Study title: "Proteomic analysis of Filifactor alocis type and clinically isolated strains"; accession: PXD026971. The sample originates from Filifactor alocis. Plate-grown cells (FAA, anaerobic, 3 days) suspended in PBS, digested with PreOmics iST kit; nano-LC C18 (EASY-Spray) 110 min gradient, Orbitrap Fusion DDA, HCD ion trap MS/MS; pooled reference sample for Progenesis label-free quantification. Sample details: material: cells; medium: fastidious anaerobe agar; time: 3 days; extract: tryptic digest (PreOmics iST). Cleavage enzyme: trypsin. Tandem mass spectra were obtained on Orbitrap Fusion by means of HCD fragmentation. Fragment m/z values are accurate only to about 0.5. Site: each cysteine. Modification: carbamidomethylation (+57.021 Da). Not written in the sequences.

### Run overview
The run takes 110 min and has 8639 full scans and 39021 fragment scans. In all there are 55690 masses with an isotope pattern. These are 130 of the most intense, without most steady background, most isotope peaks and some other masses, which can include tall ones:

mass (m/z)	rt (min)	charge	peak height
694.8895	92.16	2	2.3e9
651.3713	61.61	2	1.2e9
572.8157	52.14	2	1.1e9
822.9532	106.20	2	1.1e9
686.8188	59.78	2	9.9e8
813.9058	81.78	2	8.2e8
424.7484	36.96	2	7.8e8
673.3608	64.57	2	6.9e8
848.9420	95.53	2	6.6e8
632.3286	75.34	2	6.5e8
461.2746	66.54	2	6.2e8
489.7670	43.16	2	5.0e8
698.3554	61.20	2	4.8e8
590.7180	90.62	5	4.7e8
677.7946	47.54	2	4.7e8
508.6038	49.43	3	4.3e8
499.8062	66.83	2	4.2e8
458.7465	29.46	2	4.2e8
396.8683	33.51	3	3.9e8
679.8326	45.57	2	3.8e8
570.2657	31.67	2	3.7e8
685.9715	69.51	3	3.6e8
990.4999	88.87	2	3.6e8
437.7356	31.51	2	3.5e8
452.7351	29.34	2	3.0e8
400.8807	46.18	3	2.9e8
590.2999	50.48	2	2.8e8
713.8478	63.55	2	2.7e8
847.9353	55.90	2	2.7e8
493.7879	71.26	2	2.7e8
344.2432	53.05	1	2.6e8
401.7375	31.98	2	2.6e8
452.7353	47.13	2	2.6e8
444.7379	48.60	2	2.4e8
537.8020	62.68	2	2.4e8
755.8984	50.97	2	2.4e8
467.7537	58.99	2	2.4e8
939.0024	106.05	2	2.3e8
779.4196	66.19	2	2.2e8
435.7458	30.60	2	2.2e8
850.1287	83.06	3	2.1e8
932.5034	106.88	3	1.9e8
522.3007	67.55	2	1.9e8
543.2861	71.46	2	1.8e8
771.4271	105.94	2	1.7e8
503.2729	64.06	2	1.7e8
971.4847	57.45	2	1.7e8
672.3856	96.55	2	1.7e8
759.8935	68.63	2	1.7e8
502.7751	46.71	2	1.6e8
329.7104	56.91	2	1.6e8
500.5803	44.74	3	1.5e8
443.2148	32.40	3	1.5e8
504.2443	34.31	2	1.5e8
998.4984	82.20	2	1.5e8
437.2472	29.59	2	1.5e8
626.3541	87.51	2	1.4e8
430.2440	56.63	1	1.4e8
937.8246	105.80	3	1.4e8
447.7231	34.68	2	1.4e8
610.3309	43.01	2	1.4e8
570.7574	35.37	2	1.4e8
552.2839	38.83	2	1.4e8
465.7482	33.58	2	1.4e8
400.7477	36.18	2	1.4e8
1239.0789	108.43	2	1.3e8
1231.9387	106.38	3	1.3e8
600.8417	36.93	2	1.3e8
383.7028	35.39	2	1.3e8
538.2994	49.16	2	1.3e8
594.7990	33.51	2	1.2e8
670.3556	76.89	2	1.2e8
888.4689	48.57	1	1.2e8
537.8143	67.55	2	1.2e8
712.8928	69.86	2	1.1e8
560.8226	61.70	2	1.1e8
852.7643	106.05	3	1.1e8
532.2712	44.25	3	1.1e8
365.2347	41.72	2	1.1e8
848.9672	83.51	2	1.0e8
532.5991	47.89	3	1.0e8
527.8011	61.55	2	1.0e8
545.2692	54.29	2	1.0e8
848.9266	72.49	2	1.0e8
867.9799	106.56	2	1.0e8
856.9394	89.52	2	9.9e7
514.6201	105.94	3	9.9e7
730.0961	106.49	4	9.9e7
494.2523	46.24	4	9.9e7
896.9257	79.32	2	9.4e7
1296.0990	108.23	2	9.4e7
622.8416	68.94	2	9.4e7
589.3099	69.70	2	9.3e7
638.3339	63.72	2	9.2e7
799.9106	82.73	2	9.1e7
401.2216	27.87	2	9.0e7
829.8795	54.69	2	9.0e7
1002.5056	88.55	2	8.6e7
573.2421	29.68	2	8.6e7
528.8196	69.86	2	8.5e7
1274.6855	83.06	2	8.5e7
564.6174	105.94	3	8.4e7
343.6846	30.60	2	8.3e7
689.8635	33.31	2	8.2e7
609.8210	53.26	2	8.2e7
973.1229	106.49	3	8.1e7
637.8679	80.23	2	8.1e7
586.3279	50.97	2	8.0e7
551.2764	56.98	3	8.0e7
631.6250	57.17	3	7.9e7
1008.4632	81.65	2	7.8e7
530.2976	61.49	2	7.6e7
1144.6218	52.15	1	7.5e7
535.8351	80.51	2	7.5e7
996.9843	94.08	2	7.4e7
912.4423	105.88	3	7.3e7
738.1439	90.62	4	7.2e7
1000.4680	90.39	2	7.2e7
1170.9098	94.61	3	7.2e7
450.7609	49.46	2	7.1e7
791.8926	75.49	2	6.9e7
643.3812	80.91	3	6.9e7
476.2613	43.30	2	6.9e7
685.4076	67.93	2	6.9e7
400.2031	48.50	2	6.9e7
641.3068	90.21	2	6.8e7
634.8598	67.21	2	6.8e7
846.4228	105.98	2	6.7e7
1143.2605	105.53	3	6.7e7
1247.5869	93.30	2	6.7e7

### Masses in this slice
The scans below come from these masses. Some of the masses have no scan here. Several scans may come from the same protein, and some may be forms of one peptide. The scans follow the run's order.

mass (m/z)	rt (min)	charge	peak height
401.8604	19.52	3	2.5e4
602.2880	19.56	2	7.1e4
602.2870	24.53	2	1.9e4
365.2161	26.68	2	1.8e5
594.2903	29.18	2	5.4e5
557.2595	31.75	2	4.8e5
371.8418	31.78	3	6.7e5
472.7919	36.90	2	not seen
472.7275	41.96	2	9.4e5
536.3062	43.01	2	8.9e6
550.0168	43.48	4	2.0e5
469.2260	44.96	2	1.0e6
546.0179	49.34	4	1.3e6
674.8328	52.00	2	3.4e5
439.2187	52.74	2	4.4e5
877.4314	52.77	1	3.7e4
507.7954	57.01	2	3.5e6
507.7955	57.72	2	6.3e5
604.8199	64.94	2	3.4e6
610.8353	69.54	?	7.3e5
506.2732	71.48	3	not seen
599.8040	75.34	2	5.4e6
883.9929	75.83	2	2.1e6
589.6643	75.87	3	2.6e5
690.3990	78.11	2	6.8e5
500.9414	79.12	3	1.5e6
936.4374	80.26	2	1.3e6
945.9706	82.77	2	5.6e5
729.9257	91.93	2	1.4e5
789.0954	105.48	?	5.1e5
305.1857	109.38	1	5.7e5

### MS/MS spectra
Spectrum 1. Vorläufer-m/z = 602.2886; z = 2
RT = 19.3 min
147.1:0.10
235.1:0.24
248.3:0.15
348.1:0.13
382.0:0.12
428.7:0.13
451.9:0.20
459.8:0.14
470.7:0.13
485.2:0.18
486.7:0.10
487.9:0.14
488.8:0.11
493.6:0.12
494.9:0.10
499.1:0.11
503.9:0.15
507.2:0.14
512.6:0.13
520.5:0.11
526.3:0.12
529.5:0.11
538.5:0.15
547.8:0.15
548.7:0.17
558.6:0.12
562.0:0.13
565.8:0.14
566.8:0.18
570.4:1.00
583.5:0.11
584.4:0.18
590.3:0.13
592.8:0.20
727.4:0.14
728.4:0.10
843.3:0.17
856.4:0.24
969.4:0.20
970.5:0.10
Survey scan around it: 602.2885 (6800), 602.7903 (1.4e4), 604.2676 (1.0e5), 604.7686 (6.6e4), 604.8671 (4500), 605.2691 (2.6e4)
Assignment: SM(+15.99)IEHNDITK
Certainty: very strong
From: ATP synthase subunit alpha (atpA, D6GTQ8)
Matched peaks:
147.1,y1
248.3,y2
590.3,y5
727.4,y6
856.4,y7
428.7,y7 2+
969.4,y8
235.1,b2
348.1,b3
843.3,b7
970.5,y8 M+1

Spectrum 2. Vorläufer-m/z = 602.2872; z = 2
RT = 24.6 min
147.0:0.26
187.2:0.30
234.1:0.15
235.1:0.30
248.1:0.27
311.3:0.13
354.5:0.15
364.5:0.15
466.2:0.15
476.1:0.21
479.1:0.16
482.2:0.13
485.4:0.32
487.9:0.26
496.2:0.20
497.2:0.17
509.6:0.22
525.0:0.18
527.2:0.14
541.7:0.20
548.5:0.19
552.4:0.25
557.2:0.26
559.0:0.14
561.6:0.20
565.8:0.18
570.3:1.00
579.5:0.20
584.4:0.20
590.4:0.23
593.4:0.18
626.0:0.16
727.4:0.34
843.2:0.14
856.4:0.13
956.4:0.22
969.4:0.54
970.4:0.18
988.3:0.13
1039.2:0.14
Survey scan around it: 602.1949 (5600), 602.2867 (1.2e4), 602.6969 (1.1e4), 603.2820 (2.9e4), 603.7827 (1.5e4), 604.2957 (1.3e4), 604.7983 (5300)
Same precursor as scan 1, but 5 min later. Recurring here: that scan's b2, b7, y1, y2, y5, y6, y7 and y8.
Assignment: SM(+15.99)IEHNDITK
Certainty: very strong
From: ATP synthase subunit alpha (atpA, D6GTQ8)
Matched peaks:
147.0,y1
248.1,y2
476.1,y4
590.4,y5
727.4,y6
856.4,y7
969.4,y8
485.4,y8 2+
559.0,y9 2+
235.1,b2
843.2,b7
956.4,b8
593.4,parent-H2O 2+
970.4,y8 M+1

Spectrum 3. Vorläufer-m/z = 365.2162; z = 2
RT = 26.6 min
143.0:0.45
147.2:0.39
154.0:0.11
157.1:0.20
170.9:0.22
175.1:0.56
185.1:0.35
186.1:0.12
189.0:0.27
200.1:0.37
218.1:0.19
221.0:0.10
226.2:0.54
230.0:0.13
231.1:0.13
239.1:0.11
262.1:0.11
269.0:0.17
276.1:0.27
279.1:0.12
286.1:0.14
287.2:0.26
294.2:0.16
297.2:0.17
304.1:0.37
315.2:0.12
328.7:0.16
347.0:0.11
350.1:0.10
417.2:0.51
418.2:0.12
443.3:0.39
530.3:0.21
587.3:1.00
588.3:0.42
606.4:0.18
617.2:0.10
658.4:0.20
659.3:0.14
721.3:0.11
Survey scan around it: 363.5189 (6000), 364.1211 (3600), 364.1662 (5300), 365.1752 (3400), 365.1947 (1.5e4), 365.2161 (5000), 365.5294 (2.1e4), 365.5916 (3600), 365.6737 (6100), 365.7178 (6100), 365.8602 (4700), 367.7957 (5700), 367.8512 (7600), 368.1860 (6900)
Assignment: AAGIIER
Certainty: very strong
From: ATP synthase subunit alpha (atpA, D6GTQ8)
Matched peaks:
175.1,y1
304.1,y2
417.2,y3
530.3,y4
587.3,y5
294.2,y5 2+
658.4,y6
143.0,b2
200.1,b3
157.1,y1-H2O
286.1,y2-H2O
418.2,y3 M+1
588.3,y5 M+1

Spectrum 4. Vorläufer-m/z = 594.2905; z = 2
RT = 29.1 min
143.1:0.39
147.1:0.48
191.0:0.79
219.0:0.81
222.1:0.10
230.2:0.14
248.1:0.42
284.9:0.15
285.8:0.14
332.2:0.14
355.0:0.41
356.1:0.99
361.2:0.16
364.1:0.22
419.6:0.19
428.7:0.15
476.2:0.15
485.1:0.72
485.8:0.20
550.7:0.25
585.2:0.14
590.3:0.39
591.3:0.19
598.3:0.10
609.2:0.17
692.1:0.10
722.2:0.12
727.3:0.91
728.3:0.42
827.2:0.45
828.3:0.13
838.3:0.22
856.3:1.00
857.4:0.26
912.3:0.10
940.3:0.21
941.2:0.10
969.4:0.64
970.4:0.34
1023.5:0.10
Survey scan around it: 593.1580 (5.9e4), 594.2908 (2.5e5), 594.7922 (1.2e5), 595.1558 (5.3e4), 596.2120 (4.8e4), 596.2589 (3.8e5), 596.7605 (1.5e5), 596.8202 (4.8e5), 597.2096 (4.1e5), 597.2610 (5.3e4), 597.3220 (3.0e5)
Compared with scan 2, the neutral mass is about 15.99 Da lighter. The peaks in common include that scan's y1, y2, y4, y5, y6, y7, y8 and y8 2+. Shifted by that mass, divided by the ion's charge: scan 2's b2 to 219.0, b7 to 827.2, b8 to 940.3, y9 2+ to 550.7.
Assignment: SMIEHNDITK
Certainty: very strong
From: ATP synthase subunit alpha (atpA, D6GTQ8)
Matched peaks:
147.1,y1
248.1,y2
361.2,y3
476.2,y4
590.3,y5
727.3,y6
364.1,y6 2+
856.3,y7
428.7,y7 2+
969.4,y8
485.1,y8 2+
550.7,y9 2+
219.0,b2
332.2,b3
598.3,b5
827.2,b7
940.3,b8
838.3,y7-H2O
419.6,y7-H2O 2+
191.0,a2
585.2,parent-H2O 2+
591.3,y5 M+1
728.3,y6 M+1
828.3,b7 M+1
857.4,y7 M+1
941.2,b8 M+1
970.4,y8 M+1

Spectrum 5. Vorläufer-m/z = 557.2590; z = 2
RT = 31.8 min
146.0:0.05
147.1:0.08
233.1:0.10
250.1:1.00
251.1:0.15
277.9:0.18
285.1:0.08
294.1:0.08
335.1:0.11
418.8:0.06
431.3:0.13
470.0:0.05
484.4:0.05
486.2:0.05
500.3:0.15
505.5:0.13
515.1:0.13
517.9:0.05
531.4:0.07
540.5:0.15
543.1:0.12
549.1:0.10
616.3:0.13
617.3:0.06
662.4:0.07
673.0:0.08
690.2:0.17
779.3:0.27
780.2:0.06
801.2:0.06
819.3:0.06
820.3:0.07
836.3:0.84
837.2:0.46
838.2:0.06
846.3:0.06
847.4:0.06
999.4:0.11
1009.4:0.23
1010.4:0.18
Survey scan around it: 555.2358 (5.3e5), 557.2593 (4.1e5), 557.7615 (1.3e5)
Assignment: NYGYNAHFK
Certainty: very strong
From: ATP synthase subunit alpha (atpA, D6GTQ8)
Matched peaks:
147.1,y1
294.1,y2
431.3,y3
616.3,y5
779.3,y6
836.3,y7
418.8,y7 2+
999.4,y8
500.3,y8 2+
277.9,b2
335.1,b3
820.3,b7
819.3,y7-NH3
250.1,a2
617.3,y5 M+1
780.2,y6 M+1
837.2,y7 M+1

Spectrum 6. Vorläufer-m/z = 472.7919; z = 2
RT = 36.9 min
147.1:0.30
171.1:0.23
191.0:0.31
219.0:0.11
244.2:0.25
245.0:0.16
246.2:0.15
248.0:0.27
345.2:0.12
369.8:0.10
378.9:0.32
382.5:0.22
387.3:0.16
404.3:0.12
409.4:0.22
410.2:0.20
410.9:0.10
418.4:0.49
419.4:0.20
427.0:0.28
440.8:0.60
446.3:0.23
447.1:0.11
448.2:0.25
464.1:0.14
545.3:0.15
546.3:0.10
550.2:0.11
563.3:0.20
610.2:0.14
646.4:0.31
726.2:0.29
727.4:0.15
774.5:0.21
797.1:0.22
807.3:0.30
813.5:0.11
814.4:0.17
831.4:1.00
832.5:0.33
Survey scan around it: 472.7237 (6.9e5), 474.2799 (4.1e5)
Assignment: IGQTVTVVK
Certainty: very strong
From: FeoA domain protein (HMPREF0389_01387, D6GTE9)
Matched peaks:
147.1,y1
246.2,y2
345.2,y3
446.3,y4
545.3,y5
646.4,y6
774.5,y7
831.4,y8
171.1,b2
378.9,y7-H2O 2+
813.5,y8-H2O
814.4,y8-NH3
832.5,y8 M+1

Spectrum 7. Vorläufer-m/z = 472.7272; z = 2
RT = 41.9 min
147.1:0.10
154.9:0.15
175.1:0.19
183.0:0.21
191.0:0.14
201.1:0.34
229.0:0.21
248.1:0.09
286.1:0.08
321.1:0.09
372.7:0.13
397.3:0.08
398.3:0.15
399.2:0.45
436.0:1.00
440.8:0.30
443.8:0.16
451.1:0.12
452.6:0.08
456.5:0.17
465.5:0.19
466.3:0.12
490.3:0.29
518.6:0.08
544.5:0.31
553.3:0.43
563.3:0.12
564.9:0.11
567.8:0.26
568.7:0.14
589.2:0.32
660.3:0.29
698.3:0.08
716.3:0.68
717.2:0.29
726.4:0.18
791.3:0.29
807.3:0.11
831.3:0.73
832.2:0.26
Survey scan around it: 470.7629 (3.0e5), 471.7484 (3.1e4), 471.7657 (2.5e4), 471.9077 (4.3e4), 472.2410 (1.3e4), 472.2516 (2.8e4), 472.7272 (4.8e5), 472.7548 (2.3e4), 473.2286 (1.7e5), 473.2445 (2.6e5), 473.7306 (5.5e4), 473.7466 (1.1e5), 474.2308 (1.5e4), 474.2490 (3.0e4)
Assignment: LDYSQYR
Certainty: strong
From: ATP synthase subunit alpha (atpA, D6GTQ8)
Matched peaks:
175.1,y1
466.3,y3
553.3,y4
716.3,y5
831.3,y6
229.0,b2
321.1,y2-NH3
698.3,y5-H2O
589.2,b5-H2O
201.1,a2
717.2,y5 M+1
832.2,y6 M+1

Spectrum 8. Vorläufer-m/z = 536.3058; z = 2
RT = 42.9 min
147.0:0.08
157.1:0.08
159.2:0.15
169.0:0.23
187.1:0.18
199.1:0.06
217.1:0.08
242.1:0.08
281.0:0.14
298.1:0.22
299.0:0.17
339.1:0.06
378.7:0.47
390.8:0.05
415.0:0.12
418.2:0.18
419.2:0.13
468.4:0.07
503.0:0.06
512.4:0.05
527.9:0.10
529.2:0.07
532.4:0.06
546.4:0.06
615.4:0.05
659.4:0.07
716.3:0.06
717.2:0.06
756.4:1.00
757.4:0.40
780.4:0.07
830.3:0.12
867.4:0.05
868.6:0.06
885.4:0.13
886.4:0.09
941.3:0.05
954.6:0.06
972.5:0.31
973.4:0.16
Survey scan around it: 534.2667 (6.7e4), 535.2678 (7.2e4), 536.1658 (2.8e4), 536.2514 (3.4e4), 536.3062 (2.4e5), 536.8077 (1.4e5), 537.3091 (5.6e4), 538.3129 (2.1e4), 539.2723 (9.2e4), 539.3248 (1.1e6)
Assignment: VSEPLQTGIK
Certainty: very strong
From: ATP synthase subunit alpha (atpA, D6GTQ8)
Matched peaks:
147.0,y1
418.2,y4
659.4,y6
756.4,y7
378.7,y7 2+
885.4,y8
972.5,y9
187.1,b2
242.1,y2-H2O
529.2,y5-NH3
867.4,y8-H2O
868.6,y8-NH3
954.6,y9-H2O
169.0,b2-H2O
298.1,b3-H2O
159.2,a2
757.4,y7 M+1
886.4,y8 M+1
973.4,y9 M+1

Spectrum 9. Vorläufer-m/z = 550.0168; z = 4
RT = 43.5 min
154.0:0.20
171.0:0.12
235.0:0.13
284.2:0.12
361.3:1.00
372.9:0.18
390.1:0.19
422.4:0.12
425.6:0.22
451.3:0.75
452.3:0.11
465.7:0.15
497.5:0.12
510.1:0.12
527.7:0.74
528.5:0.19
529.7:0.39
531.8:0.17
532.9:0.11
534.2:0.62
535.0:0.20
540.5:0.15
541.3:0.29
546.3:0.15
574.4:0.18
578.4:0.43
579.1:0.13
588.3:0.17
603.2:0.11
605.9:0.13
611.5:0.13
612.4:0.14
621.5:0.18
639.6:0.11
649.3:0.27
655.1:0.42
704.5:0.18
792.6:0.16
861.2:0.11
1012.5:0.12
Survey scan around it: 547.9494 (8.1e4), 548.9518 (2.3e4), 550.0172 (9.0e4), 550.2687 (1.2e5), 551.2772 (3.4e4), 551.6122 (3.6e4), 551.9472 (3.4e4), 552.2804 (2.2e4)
Assignment: SM(+15.99)IEHNDITKEDEELLHK
Certainty: very strong
From: ATP synthase subunit alpha (atpA, D6GTQ8)
Matched peaks:
284.2,y2
639.6,y5
1012.5,y8
621.5,y10 2+
792.6,y13 2+
861.2,y14 2+
574.4,y14 3+
655.1,y16 3+
235.0,b2
422.4,b7 2+
529.7,b9 2+

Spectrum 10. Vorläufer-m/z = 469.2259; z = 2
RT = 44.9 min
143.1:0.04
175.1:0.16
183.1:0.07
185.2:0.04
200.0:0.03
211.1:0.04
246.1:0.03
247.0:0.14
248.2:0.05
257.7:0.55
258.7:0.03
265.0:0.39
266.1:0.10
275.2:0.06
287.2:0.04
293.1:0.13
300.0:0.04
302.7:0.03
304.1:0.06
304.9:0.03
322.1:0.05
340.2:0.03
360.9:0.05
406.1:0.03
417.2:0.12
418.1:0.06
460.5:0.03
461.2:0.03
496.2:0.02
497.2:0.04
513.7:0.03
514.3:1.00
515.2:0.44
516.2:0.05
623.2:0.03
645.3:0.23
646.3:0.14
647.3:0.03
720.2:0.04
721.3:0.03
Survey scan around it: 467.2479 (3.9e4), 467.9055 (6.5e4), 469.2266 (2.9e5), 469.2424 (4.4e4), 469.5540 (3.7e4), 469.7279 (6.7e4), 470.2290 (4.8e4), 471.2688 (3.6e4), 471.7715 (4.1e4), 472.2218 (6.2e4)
Assignment: EYMPIER
Certainty: very strong
From: ATP synthase subunit alpha (atpA, D6GTQ8)
Matched peaks:
175.1,y1
304.1,y2
417.2,y3
514.3,y4
257.7,y4 2+
645.3,y5
293.1,b2
287.2,y2-NH3
496.2,y4-H2O
497.2,y4-NH3
275.2,b2-H2O
406.1,b3-H2O
265.0,a2
515.2,y4 M+1

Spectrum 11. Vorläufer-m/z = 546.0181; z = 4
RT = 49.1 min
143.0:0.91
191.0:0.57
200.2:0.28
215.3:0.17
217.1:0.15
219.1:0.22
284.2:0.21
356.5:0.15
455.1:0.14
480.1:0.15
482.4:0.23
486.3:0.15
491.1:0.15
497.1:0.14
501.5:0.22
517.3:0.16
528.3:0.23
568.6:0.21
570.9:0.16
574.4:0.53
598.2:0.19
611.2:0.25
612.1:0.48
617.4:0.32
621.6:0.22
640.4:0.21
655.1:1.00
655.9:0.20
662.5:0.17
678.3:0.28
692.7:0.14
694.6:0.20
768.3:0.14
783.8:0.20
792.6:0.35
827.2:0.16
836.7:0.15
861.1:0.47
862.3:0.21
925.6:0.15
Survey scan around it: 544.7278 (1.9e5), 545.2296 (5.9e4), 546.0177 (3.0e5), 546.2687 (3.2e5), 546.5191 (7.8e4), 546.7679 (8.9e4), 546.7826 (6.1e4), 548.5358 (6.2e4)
Relative to scan 9, the neutral mass is about 15.99 Da lighter. The peaks in common include scan 9's y2, y10 2+, y13 2+, y14 2+, y14 3+ and y16 3+. Moved by the same mass: scan 9's b2 to 219.1.
Assignment: SMIEHNDITKEDEELLHK
Certainty: very strong
From: ATP synthase subunit alpha (atpA, D6GTQ8)
Matched peaks:
284.2,y2
143.0,y2 2+
768.3,y6
570.9,y9 2+
621.6,y10 2+
678.3,y11 2+
792.6,y13 2+
861.1,y14 2+
574.4,y14 3+
925.6,y15 2+
617.4,y15 3+
655.1,y16 3+
219.1,b2
598.2,b5
827.2,b7
836.7,b14 2+
191.0,a2

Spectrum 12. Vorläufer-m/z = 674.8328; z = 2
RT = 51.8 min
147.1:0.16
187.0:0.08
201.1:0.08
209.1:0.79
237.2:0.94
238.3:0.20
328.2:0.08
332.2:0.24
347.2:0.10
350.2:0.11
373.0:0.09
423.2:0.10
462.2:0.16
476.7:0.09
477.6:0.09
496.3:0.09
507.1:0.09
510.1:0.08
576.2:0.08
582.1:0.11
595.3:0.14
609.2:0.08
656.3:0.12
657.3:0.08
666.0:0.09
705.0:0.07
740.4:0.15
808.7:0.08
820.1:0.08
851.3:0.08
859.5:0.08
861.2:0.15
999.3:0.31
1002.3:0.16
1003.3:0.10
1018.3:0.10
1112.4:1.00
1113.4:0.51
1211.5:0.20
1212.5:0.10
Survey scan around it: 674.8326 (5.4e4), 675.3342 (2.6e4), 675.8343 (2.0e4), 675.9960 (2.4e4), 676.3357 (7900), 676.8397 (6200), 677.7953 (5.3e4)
Assignment: HVLCVYDDLSK
Certainty: very strong
From: ATP synthase subunit alpha (atpA, D6GTQ8)
Matched peaks:
147.1,y1
347.2,y3
462.2,y4
740.4,y6
999.3,y8
1112.4,y9
1211.5,y10
237.2,b2
350.2,b3
510.1,b4
609.2,b5
1002.3,b8
332.2,b3-H2O
209.1,a2
859.5,a7
666.0,parent-H2O 2+
1003.3,b8 M+1
1113.4,y9 M+1
1212.5,y10 M+1

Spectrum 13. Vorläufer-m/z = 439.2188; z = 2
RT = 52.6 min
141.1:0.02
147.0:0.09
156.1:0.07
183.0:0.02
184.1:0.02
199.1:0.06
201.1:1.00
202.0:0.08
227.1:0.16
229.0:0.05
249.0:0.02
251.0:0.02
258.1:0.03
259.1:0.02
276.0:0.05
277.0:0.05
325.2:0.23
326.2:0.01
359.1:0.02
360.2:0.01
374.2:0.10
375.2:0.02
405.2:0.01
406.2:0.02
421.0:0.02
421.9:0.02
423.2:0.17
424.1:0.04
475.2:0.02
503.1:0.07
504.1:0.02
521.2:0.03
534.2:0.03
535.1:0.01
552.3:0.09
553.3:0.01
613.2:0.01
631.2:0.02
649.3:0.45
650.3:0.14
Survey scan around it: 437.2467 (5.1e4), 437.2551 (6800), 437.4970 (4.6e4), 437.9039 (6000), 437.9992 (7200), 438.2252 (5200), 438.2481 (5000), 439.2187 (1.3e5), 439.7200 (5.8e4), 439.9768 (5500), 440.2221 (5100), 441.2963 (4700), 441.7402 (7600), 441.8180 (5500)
Assignment: DIPEFEK
Certainty: strong
From: ATP synthase subunit alpha (atpA, D6GTQ8)
Matched peaks:
147.0,y1
276.0,y2
423.2,y3
552.3,y4
649.3,y5
325.2,y5 2+
229.0,b2
258.1,y2-H2O
534.2,y4-H2O
631.2,y5-H2O
201.1,a2
424.1,y3 M+1
553.3,y4 M+1
650.3,y5 M+1

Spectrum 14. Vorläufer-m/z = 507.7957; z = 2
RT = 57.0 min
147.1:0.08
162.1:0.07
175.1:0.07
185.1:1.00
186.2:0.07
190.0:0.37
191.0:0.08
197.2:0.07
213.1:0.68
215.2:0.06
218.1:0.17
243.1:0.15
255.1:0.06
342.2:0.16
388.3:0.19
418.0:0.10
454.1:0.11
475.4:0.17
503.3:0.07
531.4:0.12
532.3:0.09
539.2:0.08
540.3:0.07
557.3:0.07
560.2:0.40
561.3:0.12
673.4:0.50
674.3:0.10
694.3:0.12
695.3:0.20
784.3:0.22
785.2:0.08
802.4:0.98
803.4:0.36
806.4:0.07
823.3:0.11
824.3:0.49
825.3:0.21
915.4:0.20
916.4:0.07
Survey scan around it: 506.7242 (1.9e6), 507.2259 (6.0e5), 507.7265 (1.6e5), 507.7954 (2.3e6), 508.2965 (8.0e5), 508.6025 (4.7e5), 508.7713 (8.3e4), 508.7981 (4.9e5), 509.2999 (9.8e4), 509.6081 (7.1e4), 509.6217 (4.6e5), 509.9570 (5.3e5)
Assignment: VLEIGDGIAK
Certainty: very strong
From: ATP synthase subunit alpha (atpA, D6GTQ8)
Matched peaks:
147.1,y1
218.1,y2
388.3,y4
503.3,y5
560.2,y6
673.4,y7
802.4,y8
915.4,y9
213.1,b2
342.2,b3
243.1,y5-H2O 2+
784.3,y8-H2O
185.1,a2
561.3,y6 M+1
674.3,y7 M+1
785.2,y8-H2O M+1
803.4,y8 M+1
916.4,y9 M+1

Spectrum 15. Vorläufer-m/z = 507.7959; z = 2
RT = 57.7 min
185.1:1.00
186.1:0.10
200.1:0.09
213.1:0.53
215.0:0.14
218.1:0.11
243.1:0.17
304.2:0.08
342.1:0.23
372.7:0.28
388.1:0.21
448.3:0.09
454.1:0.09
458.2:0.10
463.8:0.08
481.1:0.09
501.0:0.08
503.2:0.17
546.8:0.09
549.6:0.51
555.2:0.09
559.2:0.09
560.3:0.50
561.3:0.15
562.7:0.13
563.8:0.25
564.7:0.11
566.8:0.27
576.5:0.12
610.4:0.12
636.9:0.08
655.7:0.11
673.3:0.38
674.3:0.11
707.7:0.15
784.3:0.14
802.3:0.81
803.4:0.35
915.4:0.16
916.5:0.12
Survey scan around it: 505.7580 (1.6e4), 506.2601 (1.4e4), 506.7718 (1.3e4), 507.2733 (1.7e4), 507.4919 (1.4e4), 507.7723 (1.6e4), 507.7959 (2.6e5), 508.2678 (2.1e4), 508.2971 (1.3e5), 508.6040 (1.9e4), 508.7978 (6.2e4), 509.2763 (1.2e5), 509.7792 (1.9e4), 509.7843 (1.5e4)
The same precursor as scan 14. Shared peaks include scan 14's b3, y2, y4, y5, y6, y7, y8 and y9.
Assignment: VLEIGDGIAK
Certainty: very strong
From: ATP synthase subunit alpha (atpA, D6GTQ8)
Matched peaks:
218.1,y2
388.1,y4
503.2,y5
560.3,y6
673.3,y7
802.3,y8
915.4,y9
458.2,y9 2+
213.1,b2
342.1,b3
200.1,y2-H2O
784.3,y8-H2O
185.1,a2
561.3,y6 M+1
674.3,y7 M+1
803.4,y8 M+1

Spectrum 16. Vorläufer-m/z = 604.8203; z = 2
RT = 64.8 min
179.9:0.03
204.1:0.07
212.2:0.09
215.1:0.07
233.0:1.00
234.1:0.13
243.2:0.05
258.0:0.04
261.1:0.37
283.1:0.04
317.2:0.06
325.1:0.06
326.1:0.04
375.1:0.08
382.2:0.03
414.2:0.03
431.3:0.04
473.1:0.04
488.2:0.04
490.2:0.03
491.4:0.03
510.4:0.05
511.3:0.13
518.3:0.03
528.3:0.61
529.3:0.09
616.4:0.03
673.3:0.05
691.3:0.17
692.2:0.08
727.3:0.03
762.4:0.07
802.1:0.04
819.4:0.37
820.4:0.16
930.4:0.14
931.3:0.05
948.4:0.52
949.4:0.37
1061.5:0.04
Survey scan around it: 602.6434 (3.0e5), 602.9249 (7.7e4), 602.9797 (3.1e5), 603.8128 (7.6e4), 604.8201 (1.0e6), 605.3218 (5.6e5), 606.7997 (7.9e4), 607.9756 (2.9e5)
Assignment: FLEGAYPNLGK
Certainty: very strong
From: ATP synthase subunit alpha (atpA, D6GTQ8)
Matched peaks:
204.1,y2
317.2,y3
431.3,y4
528.3,y5
691.3,y6
762.4,y7
819.4,y8
948.4,y9
1061.5,y10
261.1,b2
518.3,b5
414.2,y4-NH3
511.3,y5-NH3
673.3,y6-H2O
930.4,y9-H2O
243.2,b2-H2O
233.0,a2
490.2,a5
529.3,y5 M+1
692.2,y6 M+1
820.4,y8 M+1
949.4,y9 M+1

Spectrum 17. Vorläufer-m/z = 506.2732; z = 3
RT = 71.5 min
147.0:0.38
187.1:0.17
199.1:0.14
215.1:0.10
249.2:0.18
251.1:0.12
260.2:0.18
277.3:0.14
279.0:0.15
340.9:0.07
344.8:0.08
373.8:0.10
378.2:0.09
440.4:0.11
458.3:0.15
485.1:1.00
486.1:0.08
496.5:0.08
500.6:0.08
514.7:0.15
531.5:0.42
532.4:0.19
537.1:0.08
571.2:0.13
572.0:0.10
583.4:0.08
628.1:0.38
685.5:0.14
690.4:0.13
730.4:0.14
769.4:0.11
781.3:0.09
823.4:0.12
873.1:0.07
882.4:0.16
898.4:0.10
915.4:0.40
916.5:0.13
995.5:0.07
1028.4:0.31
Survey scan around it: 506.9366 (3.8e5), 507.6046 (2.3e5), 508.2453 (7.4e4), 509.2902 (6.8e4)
Assignment: M(+15.99)DIRPDEISALIK
Certainty: very strong
From: ATP synthase subunit alpha (atpA, D6GTQ8)
Matched peaks:
147.0,y1
260.2,y2
187.1,y3 2+
531.5,y5
571.2,y10 2+
628.1,y11 2+
685.5,y12 2+
537.1,b9 2+
500.6,parent-H2O 3+

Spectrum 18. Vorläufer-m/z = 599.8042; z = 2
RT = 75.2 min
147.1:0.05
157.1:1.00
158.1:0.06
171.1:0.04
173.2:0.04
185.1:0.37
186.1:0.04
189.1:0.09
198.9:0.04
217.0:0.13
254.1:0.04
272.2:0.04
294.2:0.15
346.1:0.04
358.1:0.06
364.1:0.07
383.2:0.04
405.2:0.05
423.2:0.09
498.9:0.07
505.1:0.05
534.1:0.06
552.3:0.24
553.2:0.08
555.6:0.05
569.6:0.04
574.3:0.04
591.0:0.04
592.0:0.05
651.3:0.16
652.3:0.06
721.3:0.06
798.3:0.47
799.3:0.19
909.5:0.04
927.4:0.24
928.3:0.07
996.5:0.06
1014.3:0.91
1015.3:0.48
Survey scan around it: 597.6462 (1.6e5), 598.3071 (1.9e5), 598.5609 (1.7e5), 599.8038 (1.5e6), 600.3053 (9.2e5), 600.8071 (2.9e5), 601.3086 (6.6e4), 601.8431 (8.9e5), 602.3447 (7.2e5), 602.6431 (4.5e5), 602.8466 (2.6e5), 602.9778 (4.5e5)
Assignment: ALSEFVEEFK
Certainty: very strong
From: ATP synthase subunit alpha (atpA, D6GTQ8)
Matched peaks:
147.1,y1
294.2,y2
423.2,y3
552.3,y4
651.3,y5
798.3,y6
927.4,y7
1014.3,y8
185.1,b2
272.2,b3
405.2,y3-H2O
534.1,y4-H2O
909.5,y7-H2O
996.5,y8-H2O
254.1,b3-H2O
383.2,b4-H2O
157.1,a2
553.2,y4 M+1
652.3,y5 M+1
799.3,y6 M+1
928.3,y7 M+1
1015.3,y8 M+1

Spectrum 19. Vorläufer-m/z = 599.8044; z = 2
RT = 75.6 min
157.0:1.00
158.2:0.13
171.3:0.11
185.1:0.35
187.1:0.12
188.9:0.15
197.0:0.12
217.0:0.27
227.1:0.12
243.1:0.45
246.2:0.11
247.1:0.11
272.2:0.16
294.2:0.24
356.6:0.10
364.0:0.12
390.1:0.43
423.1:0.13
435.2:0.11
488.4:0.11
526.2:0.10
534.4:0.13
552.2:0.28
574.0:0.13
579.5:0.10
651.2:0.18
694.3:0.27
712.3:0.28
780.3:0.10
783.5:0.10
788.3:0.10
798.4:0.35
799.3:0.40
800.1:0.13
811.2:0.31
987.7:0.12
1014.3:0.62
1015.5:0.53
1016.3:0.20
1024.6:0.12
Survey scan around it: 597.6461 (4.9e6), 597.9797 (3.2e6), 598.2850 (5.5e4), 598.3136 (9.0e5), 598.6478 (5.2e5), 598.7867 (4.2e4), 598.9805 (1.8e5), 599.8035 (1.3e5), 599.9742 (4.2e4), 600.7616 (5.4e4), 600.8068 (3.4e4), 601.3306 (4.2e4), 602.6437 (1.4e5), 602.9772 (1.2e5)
The same precursor as scan 18 and at about the same time. Shared peaks include scan 18's b2, b3, y2, y3, y4, y6 and y8.
Assignment: ALSEFVEEFK
Certainty: very strong
From: ATP synthase subunit alpha (atpA, D6GTQ8)
Matched peaks:
294.2,y2
423.1,y3
552.2,y4
798.4,y6
1014.3,y8
185.1,b2
272.2,b3
157.0,a2

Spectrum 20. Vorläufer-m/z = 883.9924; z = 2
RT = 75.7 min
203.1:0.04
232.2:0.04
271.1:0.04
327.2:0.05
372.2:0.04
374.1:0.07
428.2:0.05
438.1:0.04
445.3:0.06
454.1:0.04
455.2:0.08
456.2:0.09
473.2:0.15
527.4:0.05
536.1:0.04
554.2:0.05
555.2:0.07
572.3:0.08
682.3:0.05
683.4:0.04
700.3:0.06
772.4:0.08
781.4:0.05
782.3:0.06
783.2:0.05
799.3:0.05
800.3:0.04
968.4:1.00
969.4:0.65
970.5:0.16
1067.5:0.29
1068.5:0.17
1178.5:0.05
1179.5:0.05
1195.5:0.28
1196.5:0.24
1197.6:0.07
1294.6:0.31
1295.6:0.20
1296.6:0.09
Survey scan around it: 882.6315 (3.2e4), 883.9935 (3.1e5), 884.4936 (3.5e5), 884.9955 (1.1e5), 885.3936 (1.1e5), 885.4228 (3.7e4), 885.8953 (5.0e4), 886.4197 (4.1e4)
Assignment: TTGNVVQVPVGEQLLGR
Certainty: very strong
From: ATP synthase subunit alpha (atpA, D6GTQ8)
Matched peaks:
772.4,y7
968.4,y9
1067.5,y10
1195.5,y11
1294.6,y12
203.1,b2
374.1,b4
473.2,b5
572.3,b6
700.3,b7
799.3,b8
327.2,y3-H2O
455.2,b5-H2O
456.2,b5-NH3
554.2,b6-H2O
555.2,b6-NH3
682.3,b7-H2O
781.4,b8-H2O
782.3,b8-NH3
445.3,a5
969.4,y9 M+1
1068.5,y10 M+1
1196.5,y11 M+1
1295.6,y12 M+1

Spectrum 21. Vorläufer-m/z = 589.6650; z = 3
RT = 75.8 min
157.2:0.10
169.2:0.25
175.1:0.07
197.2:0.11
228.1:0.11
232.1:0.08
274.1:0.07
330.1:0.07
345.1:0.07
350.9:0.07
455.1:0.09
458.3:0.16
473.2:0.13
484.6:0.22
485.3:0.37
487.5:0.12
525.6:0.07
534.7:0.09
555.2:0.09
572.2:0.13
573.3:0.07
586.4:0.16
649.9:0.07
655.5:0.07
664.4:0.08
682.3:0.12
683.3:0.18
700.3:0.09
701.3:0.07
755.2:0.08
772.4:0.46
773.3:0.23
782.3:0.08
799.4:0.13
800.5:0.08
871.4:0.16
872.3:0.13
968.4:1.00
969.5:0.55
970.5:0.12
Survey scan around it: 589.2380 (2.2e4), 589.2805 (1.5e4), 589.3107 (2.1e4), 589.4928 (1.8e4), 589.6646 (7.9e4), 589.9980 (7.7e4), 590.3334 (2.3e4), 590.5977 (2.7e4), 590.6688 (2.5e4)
Same neutral mass as scan 20, in a different charge state and at about the same time. Recurring here: scan 20's b5, b6, b7, b8, y7 and y9.
Assignment: TTGNVVQVPVGEQLLGR
Certainty: very strong
From: ATP synthase subunit alpha (atpA, D6GTQ8)
Matched peaks:
232.1,y2
345.1,y3
458.3,y4
586.4,y5
772.4,y7
871.4,y8
968.4,y9
484.6,y9 2+
534.7,y10 2+
473.2,b5
572.2,b6
700.3,b7
799.4,b8
655.5,b13 2+
455.1,b5-H2O
555.2,b6-NH3
682.3,b7-H2O
683.3,b7-NH3
773.3,y7 M+1
800.5,b8 M+1
969.5,y9 M+1

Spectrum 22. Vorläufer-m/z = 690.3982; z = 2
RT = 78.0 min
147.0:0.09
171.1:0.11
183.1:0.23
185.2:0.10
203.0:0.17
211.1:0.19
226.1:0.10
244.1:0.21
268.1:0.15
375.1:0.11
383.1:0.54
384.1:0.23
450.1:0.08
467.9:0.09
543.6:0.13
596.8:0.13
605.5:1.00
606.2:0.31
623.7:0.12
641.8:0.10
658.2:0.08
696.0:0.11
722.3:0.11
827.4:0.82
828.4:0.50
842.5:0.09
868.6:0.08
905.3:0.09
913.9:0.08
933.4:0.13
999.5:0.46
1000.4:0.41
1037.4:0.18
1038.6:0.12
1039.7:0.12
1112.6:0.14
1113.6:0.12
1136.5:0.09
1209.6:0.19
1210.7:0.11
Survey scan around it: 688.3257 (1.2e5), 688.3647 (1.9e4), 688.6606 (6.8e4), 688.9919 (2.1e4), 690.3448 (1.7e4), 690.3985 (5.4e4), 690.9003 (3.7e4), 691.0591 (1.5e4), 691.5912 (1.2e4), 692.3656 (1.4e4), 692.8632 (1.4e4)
Assignment: VAPLGDPIELTVR
Certainty: strong
From: FeoA domain protein (HMPREF0389_01387, D6GTE9)
Matched peaks:
375.1,y3
827.4,y7
999.5,y9
1112.6,y10
1209.6,y11
605.5,y11 2+
171.1,b2
268.1,b3
828.4,y7 M+1
1113.6,y10 M+1
1210.7,y11 M+1

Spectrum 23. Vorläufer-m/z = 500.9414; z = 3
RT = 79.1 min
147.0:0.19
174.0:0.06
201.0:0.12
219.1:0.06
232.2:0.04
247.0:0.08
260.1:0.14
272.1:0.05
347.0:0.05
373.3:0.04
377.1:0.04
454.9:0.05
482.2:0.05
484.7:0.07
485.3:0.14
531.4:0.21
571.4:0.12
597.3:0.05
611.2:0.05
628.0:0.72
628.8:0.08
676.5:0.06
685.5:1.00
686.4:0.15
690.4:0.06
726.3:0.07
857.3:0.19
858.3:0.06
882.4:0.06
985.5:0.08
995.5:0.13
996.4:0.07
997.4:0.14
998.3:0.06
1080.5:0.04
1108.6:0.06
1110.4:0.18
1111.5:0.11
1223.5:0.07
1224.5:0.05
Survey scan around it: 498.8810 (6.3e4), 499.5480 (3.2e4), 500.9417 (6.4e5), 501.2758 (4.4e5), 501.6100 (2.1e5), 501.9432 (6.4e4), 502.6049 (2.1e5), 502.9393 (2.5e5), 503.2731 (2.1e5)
Against scan 17, the neutral mass is about 16.00 Da lighter. Recurring here: that scan's y1, y2, y5, y10 2+, y11 2+ and y12 2+.
Assignment: MDIRPDEISALIK
Certainty: very strong
From: ATP synthase subunit alpha (atpA, D6GTQ8)
Matched peaks:
147.0,y1
260.1,y2
373.3,y3
531.4,y5
985.5,y9
571.4,y10 2+
628.0,y11 2+
685.5,y12 2+
247.0,b2
857.3,b7
676.5,y12-H2O 2+
1110.4,b10-H2O
1223.5,b11-H2O
219.1,a2
858.3,b7 M+1
1111.5,b10-H2O M+1

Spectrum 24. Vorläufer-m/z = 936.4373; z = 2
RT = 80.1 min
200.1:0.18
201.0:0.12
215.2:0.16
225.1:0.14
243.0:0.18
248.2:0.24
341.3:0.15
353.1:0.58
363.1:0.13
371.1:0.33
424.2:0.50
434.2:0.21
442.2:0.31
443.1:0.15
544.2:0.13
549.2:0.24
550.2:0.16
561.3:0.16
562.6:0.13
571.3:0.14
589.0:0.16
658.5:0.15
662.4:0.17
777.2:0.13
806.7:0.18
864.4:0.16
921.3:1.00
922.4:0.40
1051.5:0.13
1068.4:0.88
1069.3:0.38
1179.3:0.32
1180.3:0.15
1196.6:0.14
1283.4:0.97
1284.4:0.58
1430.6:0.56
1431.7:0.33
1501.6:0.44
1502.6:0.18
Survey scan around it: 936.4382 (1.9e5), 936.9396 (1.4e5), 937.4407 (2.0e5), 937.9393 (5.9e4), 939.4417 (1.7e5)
Assignment: ELQAFSQFGSDLDADTK
Certainty: very strong
From: ATP synthase subunit alpha (atpA, D6GTQ8)
Matched peaks:
248.2,y2
363.1,y3
434.2,y4
549.2,y5
662.4,y6
777.2,y7
864.4,y8
921.3,y9
1068.4,y10
1196.6,y11
1283.4,y12
1430.6,y13
1501.6,y14
243.0,b2
371.1,b3
442.2,b4
1051.5,y10-NH3
225.1,b2-H2O
353.1,b3-H2O
424.2,b4-H2O
571.3,b5-H2O
561.3,a5
922.4,y9 M+1
1069.3,y10 M+1
1284.4,y12 M+1
1431.7,y13 M+1
1502.6,y14 M+1

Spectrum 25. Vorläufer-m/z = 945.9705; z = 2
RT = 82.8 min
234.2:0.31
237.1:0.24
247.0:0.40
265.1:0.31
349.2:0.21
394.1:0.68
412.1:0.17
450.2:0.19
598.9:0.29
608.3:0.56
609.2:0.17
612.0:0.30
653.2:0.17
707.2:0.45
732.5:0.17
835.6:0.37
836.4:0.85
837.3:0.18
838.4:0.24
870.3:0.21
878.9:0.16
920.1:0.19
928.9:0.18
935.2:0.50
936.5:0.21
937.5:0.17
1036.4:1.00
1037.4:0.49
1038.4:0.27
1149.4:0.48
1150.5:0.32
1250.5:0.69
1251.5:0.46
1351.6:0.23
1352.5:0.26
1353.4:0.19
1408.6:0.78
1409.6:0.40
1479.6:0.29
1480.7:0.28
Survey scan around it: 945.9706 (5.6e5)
Assignment: unidentified

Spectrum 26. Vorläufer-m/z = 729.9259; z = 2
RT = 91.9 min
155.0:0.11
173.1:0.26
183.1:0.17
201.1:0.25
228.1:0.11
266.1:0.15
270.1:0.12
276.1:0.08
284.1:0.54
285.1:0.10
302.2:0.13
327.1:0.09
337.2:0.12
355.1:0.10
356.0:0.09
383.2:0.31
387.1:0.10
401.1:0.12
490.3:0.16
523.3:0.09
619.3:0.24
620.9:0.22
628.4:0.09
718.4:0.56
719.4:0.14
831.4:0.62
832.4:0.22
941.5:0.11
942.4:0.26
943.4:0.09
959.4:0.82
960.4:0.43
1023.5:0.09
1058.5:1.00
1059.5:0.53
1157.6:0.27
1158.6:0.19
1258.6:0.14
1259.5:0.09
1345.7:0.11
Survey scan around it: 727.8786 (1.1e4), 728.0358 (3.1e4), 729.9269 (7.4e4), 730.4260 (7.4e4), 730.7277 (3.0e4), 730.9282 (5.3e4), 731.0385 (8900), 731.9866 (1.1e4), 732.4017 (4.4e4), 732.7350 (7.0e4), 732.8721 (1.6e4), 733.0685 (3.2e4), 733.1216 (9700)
Assignment: LSTVVQIVETLEK
Certainty: very strong
From: ATP synthase subunit alpha (atpA, D6GTQ8)
Matched peaks:
276.1,y2
490.3,y4
619.3,y5
718.4,y6
831.4,y7
959.4,y8
1058.5,y9
1157.6,y10
1258.6,y11
1345.7,y12
201.1,b2
302.2,b3
401.1,b4
628.4,b6
942.4,y8-NH3
620.9,y11-H2O 2+
183.1,b2-H2O
284.1,b3-H2O
383.2,b4-H2O
173.1,a2
941.5,y8-H2O or a9
719.4,y6 M+1
832.4,y7 M+1
943.4,y8-NH3 M+1
960.4,y8 M+1
1059.5,y9 M+1
1158.6,y10 M+1
1259.5,y11 M+1

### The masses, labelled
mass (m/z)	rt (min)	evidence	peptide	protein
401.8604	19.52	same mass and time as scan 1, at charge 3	SM(+15.99)IEHNDITK	atpA
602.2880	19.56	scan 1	SM(+15.99)IEHNDITK	atpA
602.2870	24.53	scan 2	SM(+15.99)IEHNDITK	atpA
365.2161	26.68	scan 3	AAGIIER	atpA
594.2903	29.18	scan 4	SMIEHNDITK	atpA
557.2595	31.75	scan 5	NYGYNAHFK	atpA
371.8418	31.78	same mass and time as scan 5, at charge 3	NYGYNAHFK	atpA
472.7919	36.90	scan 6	IGQTVTVVK	FeoA domain protein (D6GTE9)
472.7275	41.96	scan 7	LDYSQYR	atpA
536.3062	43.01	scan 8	VSEPLQTGIK	atpA
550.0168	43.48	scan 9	SM(+15.99)IEHNDITKEDEELLHK	atpA
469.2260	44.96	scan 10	EYMPIER	atpA
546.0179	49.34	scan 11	SMIEHNDITKEDEELLHK	atpA
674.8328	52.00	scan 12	HVLCVYDDLSK	atpA
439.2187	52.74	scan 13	DIPEFEK	atpA
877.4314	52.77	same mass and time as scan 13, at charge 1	DIPEFEK	atpA
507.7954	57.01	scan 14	VLEIGDGIAK	atpA
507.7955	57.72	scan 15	VLEIGDGIAK	atpA
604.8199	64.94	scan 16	FLEGAYPNLGK	atpA
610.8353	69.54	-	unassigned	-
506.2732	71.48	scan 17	M(+15.99)DIRPDEISALIK	atpA
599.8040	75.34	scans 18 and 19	ALSEFVEEFK	atpA
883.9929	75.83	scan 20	TTGNVVQVPVGEQLLGR	atpA
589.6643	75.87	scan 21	TTGNVVQVPVGEQLLGR	atpA
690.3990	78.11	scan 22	VAPLGDPIELTVR	FeoA domain protein (D6GTE9)
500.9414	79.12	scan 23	MDIRPDEISALIK	atpA
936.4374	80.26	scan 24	ELQAFSQFGSDLDADTK	atpA
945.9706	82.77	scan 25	unassigned	-
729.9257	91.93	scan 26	LSTVVQIVETLEK	atpA
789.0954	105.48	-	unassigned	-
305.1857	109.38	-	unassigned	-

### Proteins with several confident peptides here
- Scans 1, 2, 3, 4, 5, 7, 8, 9, 10, 11, 12, 13, 14, 15, 16, 17, 18, 19, 20, 21, 23, 24 and 26: 16 peptides of ATP synthase subunit alpha (atpA, D6GTQ8). These scans cover residues 1-13, 18-26, 31-40, 90-106, 125-131, 133-139, 142-151, 202-214, 255-265, 384-407, 452-458 and 463-501 of its 503 residues.
- Scans 6 and 22: 2 peptides of FeoA domain protein (HMPREF0389_01387, D6GTE9). These scans cover residues 9-17 and 44-56 of its 73 residues.